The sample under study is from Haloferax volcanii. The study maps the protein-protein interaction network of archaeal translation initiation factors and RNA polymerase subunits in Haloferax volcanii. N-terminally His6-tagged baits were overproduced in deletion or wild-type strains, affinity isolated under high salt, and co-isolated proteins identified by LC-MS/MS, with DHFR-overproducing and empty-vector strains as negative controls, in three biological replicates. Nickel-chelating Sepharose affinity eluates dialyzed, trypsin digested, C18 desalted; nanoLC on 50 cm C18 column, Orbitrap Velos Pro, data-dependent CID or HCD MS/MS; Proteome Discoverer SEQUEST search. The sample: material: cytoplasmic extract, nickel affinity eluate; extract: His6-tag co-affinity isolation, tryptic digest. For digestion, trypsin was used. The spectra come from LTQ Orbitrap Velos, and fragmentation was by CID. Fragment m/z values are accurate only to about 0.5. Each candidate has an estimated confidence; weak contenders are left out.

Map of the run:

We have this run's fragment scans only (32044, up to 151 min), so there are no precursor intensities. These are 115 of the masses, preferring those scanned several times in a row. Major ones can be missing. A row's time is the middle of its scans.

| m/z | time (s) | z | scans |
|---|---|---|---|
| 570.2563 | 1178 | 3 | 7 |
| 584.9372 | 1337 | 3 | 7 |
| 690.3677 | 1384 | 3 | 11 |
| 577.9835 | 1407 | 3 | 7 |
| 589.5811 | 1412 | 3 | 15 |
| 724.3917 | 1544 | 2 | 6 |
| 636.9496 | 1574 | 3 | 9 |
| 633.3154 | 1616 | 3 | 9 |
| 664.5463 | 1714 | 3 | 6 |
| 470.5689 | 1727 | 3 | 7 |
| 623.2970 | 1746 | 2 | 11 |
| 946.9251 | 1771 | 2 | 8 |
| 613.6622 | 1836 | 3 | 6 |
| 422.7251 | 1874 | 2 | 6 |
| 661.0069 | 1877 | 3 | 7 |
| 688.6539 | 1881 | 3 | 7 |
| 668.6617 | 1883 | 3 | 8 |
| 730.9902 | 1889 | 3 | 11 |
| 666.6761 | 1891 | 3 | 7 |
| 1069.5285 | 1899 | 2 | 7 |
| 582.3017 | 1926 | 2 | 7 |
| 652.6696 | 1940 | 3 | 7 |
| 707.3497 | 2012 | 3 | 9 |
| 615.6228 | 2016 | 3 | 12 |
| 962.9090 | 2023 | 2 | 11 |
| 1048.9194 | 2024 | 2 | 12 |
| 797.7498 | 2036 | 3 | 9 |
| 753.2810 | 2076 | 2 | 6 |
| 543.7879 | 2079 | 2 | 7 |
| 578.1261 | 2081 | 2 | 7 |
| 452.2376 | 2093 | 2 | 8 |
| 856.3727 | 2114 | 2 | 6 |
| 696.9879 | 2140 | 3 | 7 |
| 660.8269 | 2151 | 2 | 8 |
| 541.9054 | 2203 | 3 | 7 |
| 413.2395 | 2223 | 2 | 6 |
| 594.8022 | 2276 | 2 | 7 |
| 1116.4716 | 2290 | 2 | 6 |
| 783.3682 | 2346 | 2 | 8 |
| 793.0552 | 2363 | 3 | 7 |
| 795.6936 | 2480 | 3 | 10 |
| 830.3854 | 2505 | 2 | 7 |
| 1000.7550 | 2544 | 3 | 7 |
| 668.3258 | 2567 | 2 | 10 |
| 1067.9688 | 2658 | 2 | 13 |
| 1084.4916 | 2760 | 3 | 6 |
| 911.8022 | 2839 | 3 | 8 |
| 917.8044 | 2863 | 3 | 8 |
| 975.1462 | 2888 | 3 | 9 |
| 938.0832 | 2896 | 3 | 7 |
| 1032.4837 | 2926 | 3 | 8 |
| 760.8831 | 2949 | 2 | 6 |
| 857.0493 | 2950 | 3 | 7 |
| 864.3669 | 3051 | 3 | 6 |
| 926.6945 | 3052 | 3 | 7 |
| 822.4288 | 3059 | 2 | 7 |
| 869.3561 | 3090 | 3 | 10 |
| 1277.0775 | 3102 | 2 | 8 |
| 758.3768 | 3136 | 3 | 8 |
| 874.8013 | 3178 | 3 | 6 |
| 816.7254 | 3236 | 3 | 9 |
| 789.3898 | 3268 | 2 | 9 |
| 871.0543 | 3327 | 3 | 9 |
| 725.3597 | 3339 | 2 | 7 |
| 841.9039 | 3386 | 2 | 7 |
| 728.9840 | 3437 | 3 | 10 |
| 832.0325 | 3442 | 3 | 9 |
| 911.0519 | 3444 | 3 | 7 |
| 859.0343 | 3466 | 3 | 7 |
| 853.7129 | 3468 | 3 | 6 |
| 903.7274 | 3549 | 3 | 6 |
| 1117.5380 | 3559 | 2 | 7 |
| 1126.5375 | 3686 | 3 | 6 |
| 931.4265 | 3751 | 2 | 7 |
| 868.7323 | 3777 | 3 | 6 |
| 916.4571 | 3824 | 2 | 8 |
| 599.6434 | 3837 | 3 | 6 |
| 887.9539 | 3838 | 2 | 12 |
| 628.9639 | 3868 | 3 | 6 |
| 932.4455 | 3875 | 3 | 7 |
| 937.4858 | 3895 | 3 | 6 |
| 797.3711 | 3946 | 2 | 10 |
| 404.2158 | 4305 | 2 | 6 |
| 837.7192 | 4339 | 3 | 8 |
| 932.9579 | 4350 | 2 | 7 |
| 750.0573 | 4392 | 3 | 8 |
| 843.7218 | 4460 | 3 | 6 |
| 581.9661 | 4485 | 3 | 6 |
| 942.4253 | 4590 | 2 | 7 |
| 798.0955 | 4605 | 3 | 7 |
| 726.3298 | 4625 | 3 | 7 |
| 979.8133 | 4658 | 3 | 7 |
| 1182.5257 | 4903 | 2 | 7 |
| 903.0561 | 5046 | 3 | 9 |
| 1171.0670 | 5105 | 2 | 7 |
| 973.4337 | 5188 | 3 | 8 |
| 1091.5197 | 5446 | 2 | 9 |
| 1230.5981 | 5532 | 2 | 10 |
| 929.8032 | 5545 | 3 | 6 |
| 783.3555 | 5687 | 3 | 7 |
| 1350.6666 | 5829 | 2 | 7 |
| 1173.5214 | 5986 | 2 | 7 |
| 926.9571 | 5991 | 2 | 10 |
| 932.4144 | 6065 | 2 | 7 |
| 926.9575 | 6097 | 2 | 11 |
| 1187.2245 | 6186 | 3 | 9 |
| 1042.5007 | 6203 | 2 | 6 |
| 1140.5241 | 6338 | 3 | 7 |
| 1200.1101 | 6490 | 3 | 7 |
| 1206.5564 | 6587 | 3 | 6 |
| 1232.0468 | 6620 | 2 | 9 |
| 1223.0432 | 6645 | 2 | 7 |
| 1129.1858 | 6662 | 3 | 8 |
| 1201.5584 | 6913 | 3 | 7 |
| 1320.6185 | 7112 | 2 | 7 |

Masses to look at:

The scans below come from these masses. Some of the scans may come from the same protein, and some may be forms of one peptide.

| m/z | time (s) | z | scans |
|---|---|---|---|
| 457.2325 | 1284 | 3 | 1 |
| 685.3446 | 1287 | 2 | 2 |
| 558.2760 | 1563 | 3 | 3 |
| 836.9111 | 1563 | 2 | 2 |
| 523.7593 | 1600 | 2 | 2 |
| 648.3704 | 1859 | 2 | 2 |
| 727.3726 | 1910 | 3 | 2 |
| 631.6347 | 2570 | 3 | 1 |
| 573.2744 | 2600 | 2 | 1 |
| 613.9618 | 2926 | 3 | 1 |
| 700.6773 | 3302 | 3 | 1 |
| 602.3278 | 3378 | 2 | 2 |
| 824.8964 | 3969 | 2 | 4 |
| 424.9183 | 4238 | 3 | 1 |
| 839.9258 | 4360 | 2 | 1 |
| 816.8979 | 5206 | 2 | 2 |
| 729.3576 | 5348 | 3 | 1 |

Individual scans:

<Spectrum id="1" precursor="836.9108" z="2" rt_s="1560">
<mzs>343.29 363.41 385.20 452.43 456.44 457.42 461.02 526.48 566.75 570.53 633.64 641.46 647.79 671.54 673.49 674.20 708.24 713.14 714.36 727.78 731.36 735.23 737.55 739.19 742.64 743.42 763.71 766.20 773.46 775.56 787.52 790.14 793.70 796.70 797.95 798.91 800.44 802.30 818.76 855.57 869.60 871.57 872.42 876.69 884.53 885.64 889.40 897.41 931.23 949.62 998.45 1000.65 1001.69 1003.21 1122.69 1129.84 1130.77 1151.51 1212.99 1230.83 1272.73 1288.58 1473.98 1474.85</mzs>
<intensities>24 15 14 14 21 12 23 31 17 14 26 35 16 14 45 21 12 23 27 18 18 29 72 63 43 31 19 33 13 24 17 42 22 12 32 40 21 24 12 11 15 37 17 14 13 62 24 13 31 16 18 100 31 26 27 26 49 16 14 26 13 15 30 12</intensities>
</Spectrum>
Interpretation: AQDKTEEETANAPIR
Match probability: 99%
What each peak is: [(385.20, "y(3)"), (456.44, "y(4)"), (526.48, "b(5)-H2O"), (570.53, "y(5)"), (641.46, "y(6)"), (673.49, "b(6)"), (737.55, "y(13)++"), (742.64, "y(7)"), (871.57, "y(8)"), (872.42, "y(8) 13C"), (1000.65, "y(9)"), (1001.69, "y(9) 13C"), (1129.84, "y(10)"), (1230.83, "y(11)"), (1288.58, "b(12)"), (1473.98, "y(13)"), (1474.85, "y(13) 13C")]

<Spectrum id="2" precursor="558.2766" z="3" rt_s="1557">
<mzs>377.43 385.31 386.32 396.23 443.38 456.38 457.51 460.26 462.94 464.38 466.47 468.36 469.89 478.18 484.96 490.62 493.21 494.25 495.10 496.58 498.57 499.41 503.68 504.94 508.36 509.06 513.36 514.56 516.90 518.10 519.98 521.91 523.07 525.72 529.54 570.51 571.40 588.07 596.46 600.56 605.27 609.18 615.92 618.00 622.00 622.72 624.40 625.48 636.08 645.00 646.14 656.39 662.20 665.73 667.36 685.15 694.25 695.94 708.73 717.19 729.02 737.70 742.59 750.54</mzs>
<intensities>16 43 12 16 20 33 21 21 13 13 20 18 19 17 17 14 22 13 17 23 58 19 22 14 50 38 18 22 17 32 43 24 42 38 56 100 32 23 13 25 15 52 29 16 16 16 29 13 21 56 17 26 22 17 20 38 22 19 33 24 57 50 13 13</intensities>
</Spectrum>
The same neutral mass as scan 1, at another charge and at about the same time. Recurring here: scan 1's y(3), y(4), y(5), y(7) and y(13)++.
Interpretation: AQDKTEEETANAPIR
Match probability: 99%
What each peak is: [(385.31, "y(3)"), (386.32, "y(3) 13C"), (443.38, "b(4)"), (456.38, "y(4)"), (466.47, "b(8)++"), (516.90, "b(9)++"), (570.51, "y(5)"), (571.40, "y(5) 13C"), (609.18, "b(11)++"), (615.92, "y(11)++"), (645.00, "b(12)++"), (737.70, "y(13)++"), (742.59, "y(7)")]

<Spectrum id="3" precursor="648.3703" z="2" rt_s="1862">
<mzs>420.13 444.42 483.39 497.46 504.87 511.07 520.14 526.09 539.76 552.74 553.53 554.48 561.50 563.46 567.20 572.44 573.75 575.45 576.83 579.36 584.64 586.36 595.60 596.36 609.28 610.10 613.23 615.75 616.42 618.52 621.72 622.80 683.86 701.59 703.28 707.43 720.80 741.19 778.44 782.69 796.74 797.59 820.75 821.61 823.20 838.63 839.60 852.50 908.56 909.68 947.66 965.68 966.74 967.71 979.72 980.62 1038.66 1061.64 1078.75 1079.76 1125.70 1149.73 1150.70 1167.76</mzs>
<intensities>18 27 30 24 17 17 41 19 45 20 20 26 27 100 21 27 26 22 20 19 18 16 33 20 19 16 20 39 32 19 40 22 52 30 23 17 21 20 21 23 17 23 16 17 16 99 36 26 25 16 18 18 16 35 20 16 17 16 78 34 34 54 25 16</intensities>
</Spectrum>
Interpretation: GLSAEHEKLLAK
Match probability: 99%
What each peak is: [(444.42, "y(4)"), (520.14, "y(9)++"), (554.48, "y(5)-H2O"), (563.46, "y(10)++"), (572.44, "y(5)"), (701.59, "y(6)"), (821.61, "y(7)-NH3"), (838.63, "y(7)"), (839.60, "y(7) 13C"), (852.50, "b(8)"), (947.66, "b(9)-H2O"), (965.68, "b(9)"), (967.71, "y(8)"), (1038.66, "y(9)"), (1061.64, "b(10)-NH3"), (1078.75, "b(10)"), (1079.76, "b(10) 13C"), (1125.70, "y(10)"), (1149.73, "b(11)"), (1150.70, "b(11) 13C")]

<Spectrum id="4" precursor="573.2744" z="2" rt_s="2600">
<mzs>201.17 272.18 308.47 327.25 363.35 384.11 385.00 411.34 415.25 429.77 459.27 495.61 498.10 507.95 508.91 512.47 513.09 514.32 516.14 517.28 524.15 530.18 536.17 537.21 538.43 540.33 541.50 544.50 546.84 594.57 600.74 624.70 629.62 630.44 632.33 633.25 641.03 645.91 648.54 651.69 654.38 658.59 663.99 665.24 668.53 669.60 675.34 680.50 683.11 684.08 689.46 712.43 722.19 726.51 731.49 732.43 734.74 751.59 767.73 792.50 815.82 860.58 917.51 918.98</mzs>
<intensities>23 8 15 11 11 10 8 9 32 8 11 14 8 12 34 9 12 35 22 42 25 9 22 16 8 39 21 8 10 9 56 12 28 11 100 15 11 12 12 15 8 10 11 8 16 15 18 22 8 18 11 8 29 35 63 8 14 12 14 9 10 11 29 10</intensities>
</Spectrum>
Interpretation: DLGEVDPASSR
Match probability: 99%
What each peak is: [(201.17, "a(2)"), (415.25, "b(4)"), (459.27, "y(9)++"), (514.32, "b(5)"), (517.28, "y(5)"), (632.33, "y(6)"), (633.25, "y(6) 13C"), (726.51, "b(7)"), (731.49, "y(7)"), (732.43, "y(7) 13C"), (860.58, "y(8)"), (917.51, "y(9)")]

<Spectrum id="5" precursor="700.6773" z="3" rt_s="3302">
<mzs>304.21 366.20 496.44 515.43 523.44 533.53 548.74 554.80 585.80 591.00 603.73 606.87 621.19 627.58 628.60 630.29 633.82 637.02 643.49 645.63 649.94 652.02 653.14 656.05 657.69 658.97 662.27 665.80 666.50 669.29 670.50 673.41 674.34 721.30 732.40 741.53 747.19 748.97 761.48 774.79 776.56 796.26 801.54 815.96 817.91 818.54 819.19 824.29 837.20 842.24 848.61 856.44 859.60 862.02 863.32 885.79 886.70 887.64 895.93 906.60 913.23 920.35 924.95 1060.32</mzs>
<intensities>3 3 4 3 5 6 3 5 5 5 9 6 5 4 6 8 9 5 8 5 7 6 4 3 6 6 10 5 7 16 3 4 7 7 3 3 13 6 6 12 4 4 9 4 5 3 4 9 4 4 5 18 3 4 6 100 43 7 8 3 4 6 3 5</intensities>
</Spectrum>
Interpretation: SDKPASMYREITNPAYTR
Match probability: 90%
What each peak is: [(633.82, "y(16)+++"), (721.30, "y(6)"), (747.19, "b(13)++"), (801.54, "y(13)++"), (885.79, "y(15)++")]

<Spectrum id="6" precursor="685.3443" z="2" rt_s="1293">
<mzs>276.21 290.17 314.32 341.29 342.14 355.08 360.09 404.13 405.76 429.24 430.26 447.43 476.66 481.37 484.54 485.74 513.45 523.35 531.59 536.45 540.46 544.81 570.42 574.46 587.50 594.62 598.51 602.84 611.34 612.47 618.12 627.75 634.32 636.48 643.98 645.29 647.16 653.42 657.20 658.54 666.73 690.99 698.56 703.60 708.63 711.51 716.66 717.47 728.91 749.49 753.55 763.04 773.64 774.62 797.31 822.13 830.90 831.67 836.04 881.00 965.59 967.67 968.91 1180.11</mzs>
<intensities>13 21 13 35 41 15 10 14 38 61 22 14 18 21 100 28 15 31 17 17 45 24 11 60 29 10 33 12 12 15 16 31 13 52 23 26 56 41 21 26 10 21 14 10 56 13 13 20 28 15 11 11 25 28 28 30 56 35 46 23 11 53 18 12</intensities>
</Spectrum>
Interpretation: SSVEHGQAGIGATR
Match probability: 99%
What each peak is: [(276.21, "y(2)"), (404.13, "y(4)"), (484.54, "y(10)++"), (540.46, "b(5)"), (574.46, "y(6)"), (598.51, "y(12)++ or b(13)++"), (773.64, "y(8)"), (967.67, "y(10)")]

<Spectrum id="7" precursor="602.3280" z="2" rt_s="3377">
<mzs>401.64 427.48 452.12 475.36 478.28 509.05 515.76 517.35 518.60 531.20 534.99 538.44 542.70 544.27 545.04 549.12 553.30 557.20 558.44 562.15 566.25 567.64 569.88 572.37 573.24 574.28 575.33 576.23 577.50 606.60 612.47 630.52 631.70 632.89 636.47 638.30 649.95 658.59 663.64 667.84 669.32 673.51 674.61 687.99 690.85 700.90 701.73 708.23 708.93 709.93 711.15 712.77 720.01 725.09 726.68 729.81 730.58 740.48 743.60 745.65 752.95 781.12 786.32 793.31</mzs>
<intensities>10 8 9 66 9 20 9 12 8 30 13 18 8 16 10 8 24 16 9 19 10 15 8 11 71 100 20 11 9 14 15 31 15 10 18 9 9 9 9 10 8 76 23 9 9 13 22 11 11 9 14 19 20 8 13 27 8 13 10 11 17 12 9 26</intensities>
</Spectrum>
Interpretation: [Gln->pyro-Glu]-QSFGKVVGTAAR
Match probability: 50%
What each peak is: [(475.36, "y(5)"), (531.20, "b(5)"), (574.28, "y(6)"), (575.33, "y(6) 13C"), (630.52, "b(6)"), (631.70, "b(6) 13C"), (673.51, "y(7)"), (674.61, "y(7) 13C")]

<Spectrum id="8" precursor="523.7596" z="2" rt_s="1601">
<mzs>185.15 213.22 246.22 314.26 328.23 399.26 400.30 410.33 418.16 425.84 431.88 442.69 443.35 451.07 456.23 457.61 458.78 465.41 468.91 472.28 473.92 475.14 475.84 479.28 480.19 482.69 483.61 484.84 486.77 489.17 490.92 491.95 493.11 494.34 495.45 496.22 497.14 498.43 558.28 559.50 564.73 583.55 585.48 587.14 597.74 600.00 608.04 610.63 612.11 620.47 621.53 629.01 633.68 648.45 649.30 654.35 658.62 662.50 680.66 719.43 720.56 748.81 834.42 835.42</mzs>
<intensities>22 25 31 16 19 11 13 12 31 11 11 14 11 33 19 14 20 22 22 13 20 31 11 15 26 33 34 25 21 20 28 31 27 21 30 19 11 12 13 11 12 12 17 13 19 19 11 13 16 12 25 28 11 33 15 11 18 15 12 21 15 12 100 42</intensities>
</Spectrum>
Interpretation: VLDAETGDAR
Match probability: 99%
What each peak is: [(185.15, "a(2)"), (213.22, "b(2)"), (246.22, "y(2)"), (328.23, "b(3)"), (399.26, "b(4)"), (418.16, "y(4) or y(8)++"), (648.45, "y(6)"), (649.30, "y(6) 13C"), (719.43, "y(7)"), (834.42, "y(8)"), (835.42, "y(8) 13C")]

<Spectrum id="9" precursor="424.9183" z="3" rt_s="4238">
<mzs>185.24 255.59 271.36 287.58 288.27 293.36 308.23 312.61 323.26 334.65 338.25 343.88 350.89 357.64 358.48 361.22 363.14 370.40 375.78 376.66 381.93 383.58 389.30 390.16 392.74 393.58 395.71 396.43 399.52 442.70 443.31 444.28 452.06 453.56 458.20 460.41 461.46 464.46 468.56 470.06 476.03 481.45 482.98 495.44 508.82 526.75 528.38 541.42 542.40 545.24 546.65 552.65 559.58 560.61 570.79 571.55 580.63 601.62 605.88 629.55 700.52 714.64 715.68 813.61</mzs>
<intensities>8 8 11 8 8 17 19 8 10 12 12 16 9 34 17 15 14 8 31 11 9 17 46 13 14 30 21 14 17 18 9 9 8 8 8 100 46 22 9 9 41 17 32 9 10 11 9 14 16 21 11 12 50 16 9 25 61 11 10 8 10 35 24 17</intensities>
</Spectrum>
Interpretation: IARFPEVATLR
Match probability: 99%
What each peak is: [(185.24, "b(2)"), (288.27, "y(2)"), (293.36, "b(5)++"), (357.64, "b(6)++"), (389.30, "y(3)"), (390.16, "y(3) 13C"), (393.58, "y(7)++"), (460.41, "y(4)"), (545.24, "y(9)++"), (559.58, "y(5)"), (560.61, "y(5) 13C"), (580.63, "y(10)++"), (714.64, "b(6)"), (813.61, "b(7)")]

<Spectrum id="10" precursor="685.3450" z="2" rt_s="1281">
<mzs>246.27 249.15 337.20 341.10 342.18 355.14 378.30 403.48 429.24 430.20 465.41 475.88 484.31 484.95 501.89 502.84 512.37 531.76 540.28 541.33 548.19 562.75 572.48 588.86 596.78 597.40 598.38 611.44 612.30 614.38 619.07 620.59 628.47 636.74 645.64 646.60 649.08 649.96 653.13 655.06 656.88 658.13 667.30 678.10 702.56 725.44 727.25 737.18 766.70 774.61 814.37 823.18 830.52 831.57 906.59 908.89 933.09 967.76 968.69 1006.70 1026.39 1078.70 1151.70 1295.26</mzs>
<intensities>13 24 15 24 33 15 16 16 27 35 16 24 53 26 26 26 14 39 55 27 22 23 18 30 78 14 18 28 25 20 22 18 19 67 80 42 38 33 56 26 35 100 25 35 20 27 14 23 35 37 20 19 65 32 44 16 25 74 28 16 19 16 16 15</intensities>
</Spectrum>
The same precursor as scan 6 and at about the same time. Shared peaks include that scan's b(5), y(10) and y(10)++.
Interpretation: SSVEHGQAGIGATR
Match probability: 98%
What each peak is: [(246.27, "a(3)"), (403.48, "b(4)"), (484.31, "y(10)++"), (512.37, "a(5) or b(11)++"), (540.28, "b(5)"), (597.40, "b(6)"), (598.38, "y(12)++ or b(13)++"), (628.47, "y(7)-NH3"), (645.64, "y(7)"), (646.60, "y(7) 13C"), (725.44, "b(7)"), (830.52, "y(9)"), (831.57, "y(9) 13C"), (967.76, "y(10)"), (968.69, "y(10) 13C")]

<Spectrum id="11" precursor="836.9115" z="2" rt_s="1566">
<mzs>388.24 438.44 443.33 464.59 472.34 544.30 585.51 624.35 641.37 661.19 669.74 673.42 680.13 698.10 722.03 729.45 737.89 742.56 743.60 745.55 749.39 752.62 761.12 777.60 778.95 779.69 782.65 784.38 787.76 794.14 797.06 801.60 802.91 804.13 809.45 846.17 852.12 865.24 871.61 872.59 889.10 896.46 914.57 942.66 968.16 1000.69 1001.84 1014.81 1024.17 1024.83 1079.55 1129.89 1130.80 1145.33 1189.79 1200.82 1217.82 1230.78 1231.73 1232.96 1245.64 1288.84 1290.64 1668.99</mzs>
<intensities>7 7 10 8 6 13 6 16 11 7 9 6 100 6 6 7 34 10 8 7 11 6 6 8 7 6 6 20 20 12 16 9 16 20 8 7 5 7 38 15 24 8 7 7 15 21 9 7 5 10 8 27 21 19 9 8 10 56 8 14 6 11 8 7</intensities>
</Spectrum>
The same precursor as scan 1 and at about the same time. The peaks in common include scan 1's b(6), b(12), y(6), y(7), y(8), y(9), y(10) and y(11).
Interpretation: AQDKTEEETANAPIR
Match probability: 99%
What each peak is: [(438.44, "y(4)-H2O"), (443.33, "b(4)"), (544.30, "b(5)"), (641.37, "y(6)"), (673.42, "b(6)"), (680.13, "y(12)++"), (742.56, "y(7)"), (784.38, "b(7)-H2O"), (801.60, "y(14)++"), (871.61, "y(8)"), (872.59, "y(8) 13C"), (914.57, "b(8)-NH3"), (1000.69, "y(9)"), (1001.84, "y(9) 13C"), (1129.89, "y(10)"), (1130.80, "y(10) 13C"), (1189.79, "a(11)"), (1217.82, "b(11)"), (1230.78, "y(11)"), (1231.73, "y(11) 13C"), (1288.84, "b(12)")]

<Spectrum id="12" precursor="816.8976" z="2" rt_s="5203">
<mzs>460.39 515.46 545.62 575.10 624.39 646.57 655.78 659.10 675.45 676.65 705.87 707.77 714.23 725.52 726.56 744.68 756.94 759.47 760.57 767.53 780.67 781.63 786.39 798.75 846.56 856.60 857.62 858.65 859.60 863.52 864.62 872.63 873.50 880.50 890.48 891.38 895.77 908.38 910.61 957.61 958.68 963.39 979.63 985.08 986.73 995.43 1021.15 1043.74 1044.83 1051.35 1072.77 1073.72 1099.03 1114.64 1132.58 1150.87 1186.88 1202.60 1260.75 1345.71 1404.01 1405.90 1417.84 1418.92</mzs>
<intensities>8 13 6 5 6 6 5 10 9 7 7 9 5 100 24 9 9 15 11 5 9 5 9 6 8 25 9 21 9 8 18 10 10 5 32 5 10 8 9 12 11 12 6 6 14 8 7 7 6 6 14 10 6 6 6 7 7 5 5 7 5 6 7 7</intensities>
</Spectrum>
Interpretation: SQDTEDTMPIQVLR
Match probability: 99%
What each peak is: [(515.46, "y(4)"), (725.52, "y(6)"), (726.56, "y(6) 13C"), (856.60, "y(7)"), (857.62, "y(7) 13C"), (880.50, "a(8)"), (890.48, "b(8)-H2O"), (908.38, "b(8)"), (957.61, "y(8)"), (1072.77, "y(9)"), (1073.72, "y(9) 13C"), (1345.71, "b(12)"), (1417.84, "y(12)"), (1418.92, "y(12) 13C")]

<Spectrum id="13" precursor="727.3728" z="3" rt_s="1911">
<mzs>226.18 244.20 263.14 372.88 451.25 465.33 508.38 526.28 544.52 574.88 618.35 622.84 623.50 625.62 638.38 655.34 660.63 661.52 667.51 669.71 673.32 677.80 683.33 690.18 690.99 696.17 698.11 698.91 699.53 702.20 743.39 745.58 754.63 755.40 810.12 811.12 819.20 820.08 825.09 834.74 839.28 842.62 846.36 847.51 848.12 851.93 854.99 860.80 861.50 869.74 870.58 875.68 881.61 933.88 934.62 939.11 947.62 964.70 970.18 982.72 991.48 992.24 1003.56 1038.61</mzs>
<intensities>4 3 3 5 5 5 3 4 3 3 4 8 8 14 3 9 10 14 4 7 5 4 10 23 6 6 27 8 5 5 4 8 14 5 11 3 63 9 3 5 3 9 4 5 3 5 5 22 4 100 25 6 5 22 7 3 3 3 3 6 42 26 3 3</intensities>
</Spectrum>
Interpretation: AQDKTEEETANAPIRTHLR
Match probability: 99%
What each peak is: [(574.88, "y(10)++"), (625.62, "y(11)++"), (655.34, "b(6)-H2O or y(17)-H2O+++"), (673.32, "b(6)"), (690.18, "y(12)++"), (754.63, "y(13)++"), (810.12, "y(14)-H2O++"), (819.20, "y(14)++"), (860.80, "y(15)-H2O++ or y(15)-NH3++"), (869.74, "y(15)++"), (933.88, "y(16)++"), (991.48, "y(17)++"), (1003.56, "b(18)++")]

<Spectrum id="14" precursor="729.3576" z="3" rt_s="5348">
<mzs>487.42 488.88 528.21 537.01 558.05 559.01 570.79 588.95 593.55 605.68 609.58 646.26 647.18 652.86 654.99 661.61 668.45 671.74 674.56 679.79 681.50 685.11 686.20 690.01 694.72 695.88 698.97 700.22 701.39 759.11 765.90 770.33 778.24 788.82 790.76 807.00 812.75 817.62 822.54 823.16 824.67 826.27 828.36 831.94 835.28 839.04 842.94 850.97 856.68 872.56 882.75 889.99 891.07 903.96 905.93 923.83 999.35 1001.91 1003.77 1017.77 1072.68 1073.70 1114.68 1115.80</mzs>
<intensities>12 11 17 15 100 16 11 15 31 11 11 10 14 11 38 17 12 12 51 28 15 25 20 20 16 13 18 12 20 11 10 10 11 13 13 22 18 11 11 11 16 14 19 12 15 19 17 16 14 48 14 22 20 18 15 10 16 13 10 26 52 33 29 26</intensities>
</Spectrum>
Interpretation: SSENIHYVAAPDDLDAIVEK
Match probability: 90%
What each peak is: [(537.01, "b(10)++"), (558.05, "y(10)++"), (593.55, "y(11)++"), (668.45, "b(6)"), (674.56, "y(6)"), (1017.77, "y(9)"), (1072.68, "b(10)"), (1073.70, "b(10) 13C"), (1114.68, "y(10)")]

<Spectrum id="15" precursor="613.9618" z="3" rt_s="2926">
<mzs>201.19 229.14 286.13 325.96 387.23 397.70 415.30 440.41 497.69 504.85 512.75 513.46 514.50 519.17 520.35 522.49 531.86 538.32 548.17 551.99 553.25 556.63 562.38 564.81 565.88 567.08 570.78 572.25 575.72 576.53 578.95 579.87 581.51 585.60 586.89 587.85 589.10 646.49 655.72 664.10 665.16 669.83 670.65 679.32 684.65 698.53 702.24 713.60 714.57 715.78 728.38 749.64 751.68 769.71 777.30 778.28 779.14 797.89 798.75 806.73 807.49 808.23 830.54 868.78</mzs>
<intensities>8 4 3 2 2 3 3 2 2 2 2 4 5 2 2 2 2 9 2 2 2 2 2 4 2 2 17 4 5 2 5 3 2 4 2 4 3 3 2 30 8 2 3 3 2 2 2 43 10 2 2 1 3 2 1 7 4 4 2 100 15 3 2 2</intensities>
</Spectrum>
Against scan 4, the neutral mass is about 694.33 Da heavier. The peaks in common include scan 4's b(4) and b(5). Shifted by that mass, divided by the ion's charge: scan 4's y(9)++ to 806.73 (y(14)++ here).
Interpretation: DLGEVDPASSRHNWTR
Match probability: 90%
What each peak is: [(415.30, "b(4)"), (514.50, "b(5)"), (538.32, "y(14)+++"), (664.10, "y(11)++"), (713.60, "y(5) or y(12)++"), (778.28, "y(13)++"), (806.73, "y(14)++")]

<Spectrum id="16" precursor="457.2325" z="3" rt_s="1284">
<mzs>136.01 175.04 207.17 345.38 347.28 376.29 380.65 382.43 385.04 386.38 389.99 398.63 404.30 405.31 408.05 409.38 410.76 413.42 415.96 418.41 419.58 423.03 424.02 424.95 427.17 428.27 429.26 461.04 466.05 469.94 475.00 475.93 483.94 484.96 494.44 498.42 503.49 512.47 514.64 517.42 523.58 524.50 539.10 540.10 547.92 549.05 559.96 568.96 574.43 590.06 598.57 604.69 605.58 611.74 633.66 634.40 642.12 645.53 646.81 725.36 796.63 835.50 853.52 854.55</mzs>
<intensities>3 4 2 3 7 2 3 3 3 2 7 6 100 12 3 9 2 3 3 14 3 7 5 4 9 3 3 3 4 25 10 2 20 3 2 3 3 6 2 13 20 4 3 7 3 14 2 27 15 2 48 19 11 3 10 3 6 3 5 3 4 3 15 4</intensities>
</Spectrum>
Interpretation: SSVEHGQAGIGATR
Match probability: 99%
What each peak is: [(347.28, "y(3)"), (404.30, "y(4)"), (405.31, "y(4) 13C"), (415.96, "y(9)++"), (418.41, "b(9)-H2O++"), (427.17, "b(9)++"), (475.00, "b(10)-H2O++"), (483.94, "b(10)++"), (517.42, "y(5)"), (547.92, "b(12)++"), (549.05, "y(11)++"), (574.43, "y(6)"), (598.57, "y(12)++ or b(13)++"), (645.53, "y(7)"), (725.36, "b(7)"), (853.52, "b(9)"), (854.55, "b(9) 13C")]

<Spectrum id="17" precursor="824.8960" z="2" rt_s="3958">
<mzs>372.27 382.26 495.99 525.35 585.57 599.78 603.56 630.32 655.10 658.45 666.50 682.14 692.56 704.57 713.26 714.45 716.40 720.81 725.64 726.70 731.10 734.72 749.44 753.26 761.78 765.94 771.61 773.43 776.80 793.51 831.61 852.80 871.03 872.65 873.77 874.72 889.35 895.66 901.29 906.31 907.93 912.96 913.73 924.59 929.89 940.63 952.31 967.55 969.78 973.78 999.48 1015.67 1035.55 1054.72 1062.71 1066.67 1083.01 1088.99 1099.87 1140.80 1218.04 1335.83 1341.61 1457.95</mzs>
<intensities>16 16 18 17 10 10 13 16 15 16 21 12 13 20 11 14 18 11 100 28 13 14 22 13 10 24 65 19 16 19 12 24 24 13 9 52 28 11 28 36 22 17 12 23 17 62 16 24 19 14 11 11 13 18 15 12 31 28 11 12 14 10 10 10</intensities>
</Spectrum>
Compared with scan 12, the neutral mass is about 16.00 Da heavier. Recurring here: scan 12's y(6). Shifted by that mass: that scan's b(8) to 924.59, y(7) to 872.65, y(8) to 973.78.
Interpretation: SQDTEDTM[Oxidation]PIQVLR
Match probability: 90%
What each peak is: [(658.45, "b(6)-H2O"), (725.64, "y(6)"), (726.70, "y(6) 13C"), (872.65, "y(7)"), (924.59, "b(8)"), (973.78, "y(8)")]

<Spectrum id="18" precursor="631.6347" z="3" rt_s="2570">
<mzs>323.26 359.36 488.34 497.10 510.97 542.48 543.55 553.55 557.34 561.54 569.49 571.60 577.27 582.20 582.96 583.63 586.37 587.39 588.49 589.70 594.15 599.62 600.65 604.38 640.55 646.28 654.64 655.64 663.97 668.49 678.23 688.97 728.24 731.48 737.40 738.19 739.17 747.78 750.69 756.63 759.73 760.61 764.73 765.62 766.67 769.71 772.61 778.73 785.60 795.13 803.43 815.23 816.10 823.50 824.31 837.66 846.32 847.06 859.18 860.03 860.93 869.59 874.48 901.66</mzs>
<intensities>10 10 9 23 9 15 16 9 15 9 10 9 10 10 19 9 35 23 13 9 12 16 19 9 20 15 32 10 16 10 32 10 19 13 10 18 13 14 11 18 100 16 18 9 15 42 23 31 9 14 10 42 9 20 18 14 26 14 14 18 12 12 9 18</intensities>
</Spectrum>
Interpretation: [Acetyl]-STQYRTGREGEFTYR
Match probability: 99%
What each peak is: [(359.36, "b(3)"), (497.10, "b(8)++"), (561.54, "b(9)++"), (586.37, "y(4)"), (654.64, "b(11)++"), (728.24, "b(12)++"), (769.71, "b(13)-H2O++"), (772.61, "y(6)"), (778.73, "b(13)++"), (860.03, "b(14)++"), (901.66, "y(7)")]

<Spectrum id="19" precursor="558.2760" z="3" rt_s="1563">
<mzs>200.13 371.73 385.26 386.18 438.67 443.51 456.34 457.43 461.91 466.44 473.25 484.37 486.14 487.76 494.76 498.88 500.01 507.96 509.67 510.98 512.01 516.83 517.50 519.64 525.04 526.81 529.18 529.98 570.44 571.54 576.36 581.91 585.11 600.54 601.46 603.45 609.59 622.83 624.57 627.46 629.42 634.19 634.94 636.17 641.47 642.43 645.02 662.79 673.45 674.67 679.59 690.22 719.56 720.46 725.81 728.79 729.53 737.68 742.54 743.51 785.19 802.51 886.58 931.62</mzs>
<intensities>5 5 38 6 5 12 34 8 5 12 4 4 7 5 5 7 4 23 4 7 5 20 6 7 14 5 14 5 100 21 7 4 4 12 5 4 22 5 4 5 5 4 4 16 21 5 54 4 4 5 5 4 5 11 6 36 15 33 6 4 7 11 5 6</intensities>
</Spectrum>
The same neutral mass as scan 1, in a different charge state and at about the same time. The peaks in common include that scan's b(6), y(3), y(4), y(5), y(6), y(7) and y(13)++.
Interpretation: AQDKTEEETANAPIR
Match probability: 99%
What each peak is: [(200.13, "b(2)"), (385.26, "y(3)"), (386.18, "y(3) 13C"), (443.51, "b(4)"), (456.34, "y(4)"), (457.43, "y(4) 13C"), (466.44, "b(8)++"), (507.96, "b(9)-H2O++"), (516.83, "b(9)++"), (570.44, "y(5)"), (571.54, "y(5) 13C"), (600.54, "b(11)-H2O++"), (609.59, "b(11)++"), (641.47, "y(6)"), (642.43, "y(6) 13C"), (645.02, "b(12)++"), (673.45, "b(6)"), (737.68, "y(13)++"), (742.54, "y(7)"), (802.51, "b(7)"), (931.62, "b(8)")]

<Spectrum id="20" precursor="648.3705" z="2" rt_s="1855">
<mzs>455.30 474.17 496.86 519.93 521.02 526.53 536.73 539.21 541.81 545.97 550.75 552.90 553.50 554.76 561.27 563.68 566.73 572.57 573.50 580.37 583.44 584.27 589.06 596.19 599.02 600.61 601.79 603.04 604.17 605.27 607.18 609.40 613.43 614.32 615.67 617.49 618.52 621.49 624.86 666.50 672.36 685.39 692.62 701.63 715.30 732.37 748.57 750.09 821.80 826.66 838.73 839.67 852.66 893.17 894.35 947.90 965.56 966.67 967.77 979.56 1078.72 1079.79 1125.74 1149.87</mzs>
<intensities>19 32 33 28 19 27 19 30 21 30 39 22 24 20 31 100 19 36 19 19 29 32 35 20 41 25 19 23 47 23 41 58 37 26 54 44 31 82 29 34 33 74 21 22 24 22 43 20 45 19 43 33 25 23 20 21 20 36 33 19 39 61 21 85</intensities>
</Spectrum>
Same precursor as scan 3 and at about the same time. The peaks in common include scan 3's b(10), b(11), y(5), y(6), y(7), y(8), y(10) and y(10)++.
Interpretation: GLSAEHEKLLAK
Match probability: 99%
What each peak is: [(563.68, "y(10)++"), (572.57, "y(5)"), (701.63, "y(6)"), (838.73, "y(7)"), (852.66, "b(8)"), (965.56, "b(9)"), (967.77, "y(8)"), (1078.72, "b(10)"), (1125.74, "y(10)"), (1149.87, "b(11)")]

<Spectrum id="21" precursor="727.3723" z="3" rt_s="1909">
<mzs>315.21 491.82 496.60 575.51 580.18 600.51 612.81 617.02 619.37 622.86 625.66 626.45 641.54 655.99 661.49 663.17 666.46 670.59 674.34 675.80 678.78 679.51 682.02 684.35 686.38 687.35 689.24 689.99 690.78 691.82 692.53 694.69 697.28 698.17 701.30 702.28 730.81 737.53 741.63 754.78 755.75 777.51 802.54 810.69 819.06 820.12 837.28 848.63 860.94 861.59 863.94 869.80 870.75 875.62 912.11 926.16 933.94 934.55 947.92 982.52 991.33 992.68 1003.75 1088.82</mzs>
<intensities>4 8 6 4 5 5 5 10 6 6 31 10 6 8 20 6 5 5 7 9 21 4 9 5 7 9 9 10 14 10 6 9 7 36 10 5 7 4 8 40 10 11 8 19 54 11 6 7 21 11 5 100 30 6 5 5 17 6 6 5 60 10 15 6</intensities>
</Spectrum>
The same precursor as scan 13 and at about the same time. The peaks in common include scan 13's b(18)++, y(11)++, y(12)++, y(13)++, y(14)++, y(15)++, y(16)++ and y(17)++.
Interpretation: AQDKTEEETANAPIRTHLR
Match probability: 99%
What each peak is: [(315.21, "b(3)"), (625.66, "y(11)++"), (689.99, "y(12)++"), (754.78, "y(13)++"), (777.51, "y(6)-H2O"), (802.54, "b(7)"), (819.06, "y(14)++"), (869.80, "y(15)++"), (933.94, "y(16)++"), (991.33, "y(17)++"), (1003.75, "b(18)++")]

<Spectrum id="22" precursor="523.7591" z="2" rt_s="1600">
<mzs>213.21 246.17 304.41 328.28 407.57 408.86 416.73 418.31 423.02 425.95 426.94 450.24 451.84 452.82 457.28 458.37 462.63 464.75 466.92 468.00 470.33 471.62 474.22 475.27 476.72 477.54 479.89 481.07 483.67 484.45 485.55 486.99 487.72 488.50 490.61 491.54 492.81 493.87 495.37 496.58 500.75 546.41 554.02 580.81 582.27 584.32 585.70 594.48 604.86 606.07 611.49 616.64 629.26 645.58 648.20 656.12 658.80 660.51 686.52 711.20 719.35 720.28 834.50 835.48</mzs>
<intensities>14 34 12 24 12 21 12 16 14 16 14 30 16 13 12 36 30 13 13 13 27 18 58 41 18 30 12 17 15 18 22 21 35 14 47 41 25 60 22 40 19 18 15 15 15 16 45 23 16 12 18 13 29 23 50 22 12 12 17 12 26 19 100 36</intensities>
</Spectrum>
The same precursor as scan 8 and at about the same time. Recurring here: scan 8's b(2), b(3), y(2), y(6), y(7) and y(8).
Interpretation: VLDAETGDAR
Match probability: 99%
What each peak is: [(213.21, "b(2)"), (246.17, "y(2)"), (328.28, "b(3)"), (418.31, "y(4)"), (474.22, "y(9)++"), (629.26, "b(6)"), (648.20, "y(6)"), (686.52, "b(7)"), (719.35, "y(7)"), (834.50, "y(8)"), (835.48, "y(8) 13C")]

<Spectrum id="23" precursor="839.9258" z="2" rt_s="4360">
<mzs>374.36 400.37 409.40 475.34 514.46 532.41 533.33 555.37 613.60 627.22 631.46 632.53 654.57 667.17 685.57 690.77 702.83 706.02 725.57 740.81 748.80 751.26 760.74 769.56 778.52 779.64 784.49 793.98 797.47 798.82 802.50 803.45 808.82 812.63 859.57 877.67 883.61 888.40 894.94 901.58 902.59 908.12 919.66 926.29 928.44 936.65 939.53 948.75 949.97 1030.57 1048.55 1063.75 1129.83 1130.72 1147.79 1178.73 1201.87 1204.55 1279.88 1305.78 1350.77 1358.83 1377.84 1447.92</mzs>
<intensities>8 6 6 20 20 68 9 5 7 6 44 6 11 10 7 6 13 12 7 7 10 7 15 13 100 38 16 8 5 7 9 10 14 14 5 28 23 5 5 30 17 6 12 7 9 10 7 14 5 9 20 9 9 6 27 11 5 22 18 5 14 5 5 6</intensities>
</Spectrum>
Interpretation: SAVAATDDAVFVGTAAGR
Match probability: 99%
What each peak is: [(374.36, "y(4)"), (400.37, "b(5)"), (475.34, "y(5)"), (514.46, "y(6)-H2O"), (532.41, "y(6)"), (533.33, "y(6) 13C"), (613.60, "y(7)-H2O"), (631.46, "y(7)"), (632.53, "y(7) 13C"), (667.17, "y(14)-H2O++"), (778.52, "y(8)"), (779.64, "y(8) 13C"), (784.49, "b(9)-H2O"), (802.50, "b(9)"), (859.57, "y(9)-H2O"), (877.67, "y(9)"), (883.61, "b(10)-H2O"), (901.58, "b(10)"), (902.59, "b(10) 13C"), (948.75, "y(10)"), (1030.57, "b(11)-H2O"), (1048.55, "b(11)"), (1063.75, "y(11)"), (1147.79, "b(12)"), (1178.73, "y(12)"), (1204.55, "b(13)"), (1279.88, "y(13)"), (1305.78, "b(14)"), (1350.77, "y(14)"), (1358.83, "b(15)-H2O"), (1447.92, "b(16)")]

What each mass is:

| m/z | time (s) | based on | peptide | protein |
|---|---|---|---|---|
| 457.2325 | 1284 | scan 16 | SSVEHGQAGIGATR | rps19p |
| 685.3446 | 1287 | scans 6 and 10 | SSVEHGQAGIGATR | rps19p |
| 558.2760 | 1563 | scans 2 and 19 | AQDKTEEETANAPIR | rps19p |
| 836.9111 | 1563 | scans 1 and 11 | AQDKTEEETANAPIR | rps19p |
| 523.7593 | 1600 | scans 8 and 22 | VLDAETGDAR | PQQ-binding-like beta-propeller repeat protein (A0A8T5BY73) |
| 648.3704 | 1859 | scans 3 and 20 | GLSAEHEKLLAK | rps19p |
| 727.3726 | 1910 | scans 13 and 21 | AQDKTEEETANAPIRTHLR | rps19p |
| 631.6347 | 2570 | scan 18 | [Acetyl]-STQYRTGREGEFTYR | rps19p |
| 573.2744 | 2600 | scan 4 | DLGEVDPASSR | PQQ-binding-like beta-propeller repeat protein (A0A8T5BY73) |
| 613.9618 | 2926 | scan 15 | DLGEVDPASSRHNWTR | PQQ-binding-like beta-propeller repeat protein (A0A8T5BY73) |
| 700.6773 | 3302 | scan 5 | SDKPASMYREITNPAYTR | rpl10e |
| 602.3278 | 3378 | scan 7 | [Gln->pyro-Glu]-QSFGKVVGTAAR (uncertain) | rpl10e, if the peptide is right |
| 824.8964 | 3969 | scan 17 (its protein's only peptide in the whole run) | SQDTEDTM[Oxidation]PIQVLR | Ubiquinol-cytochrome c reductase iron-sulfur subunit (A0A8T5BX59) (rests on one peptide) |
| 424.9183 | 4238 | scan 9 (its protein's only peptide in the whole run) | IARFPEVATLR | Lrp/AsnC family transcriptional regulator (A0A558G8A8) (rests on one peptide) |
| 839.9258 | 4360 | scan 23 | SAVAATDDAVFVGTAAGR | PQQ-binding-like beta-propeller repeat protein (A0A8T5BY73) |
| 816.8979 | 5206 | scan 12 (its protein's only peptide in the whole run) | SQDTEDTMPIQVLR | Ubiquinol-cytochrome c reductase iron-sulfur subunit (A0A8T5BX59) (rests on one peptide) |
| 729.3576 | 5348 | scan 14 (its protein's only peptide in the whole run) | SSENIHYVAAPDDLDAIVEK | ATPase involved in flagella biogenesis (A0A8T5CKH9) (rests on one peptide) |

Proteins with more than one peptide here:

- Scans 1, 2, 3, 6, 10, 11, 13, 16, 18, 19, 20 and 21: 5 peptides of Small ribosomal subunit protein uS19 (rps19p, A0A558GB42). These scans cover residues 2-16, 46-76 and 119-132 of its 140 residues.
- Scans 4, 8, 15, 22 and 23: 4 peptides of PQQ-binding-like beta-propeller repeat protein (JK351_02995, A0A8T5BY73). These scans cover residues 11-44 and 93-102 of its 412 residues.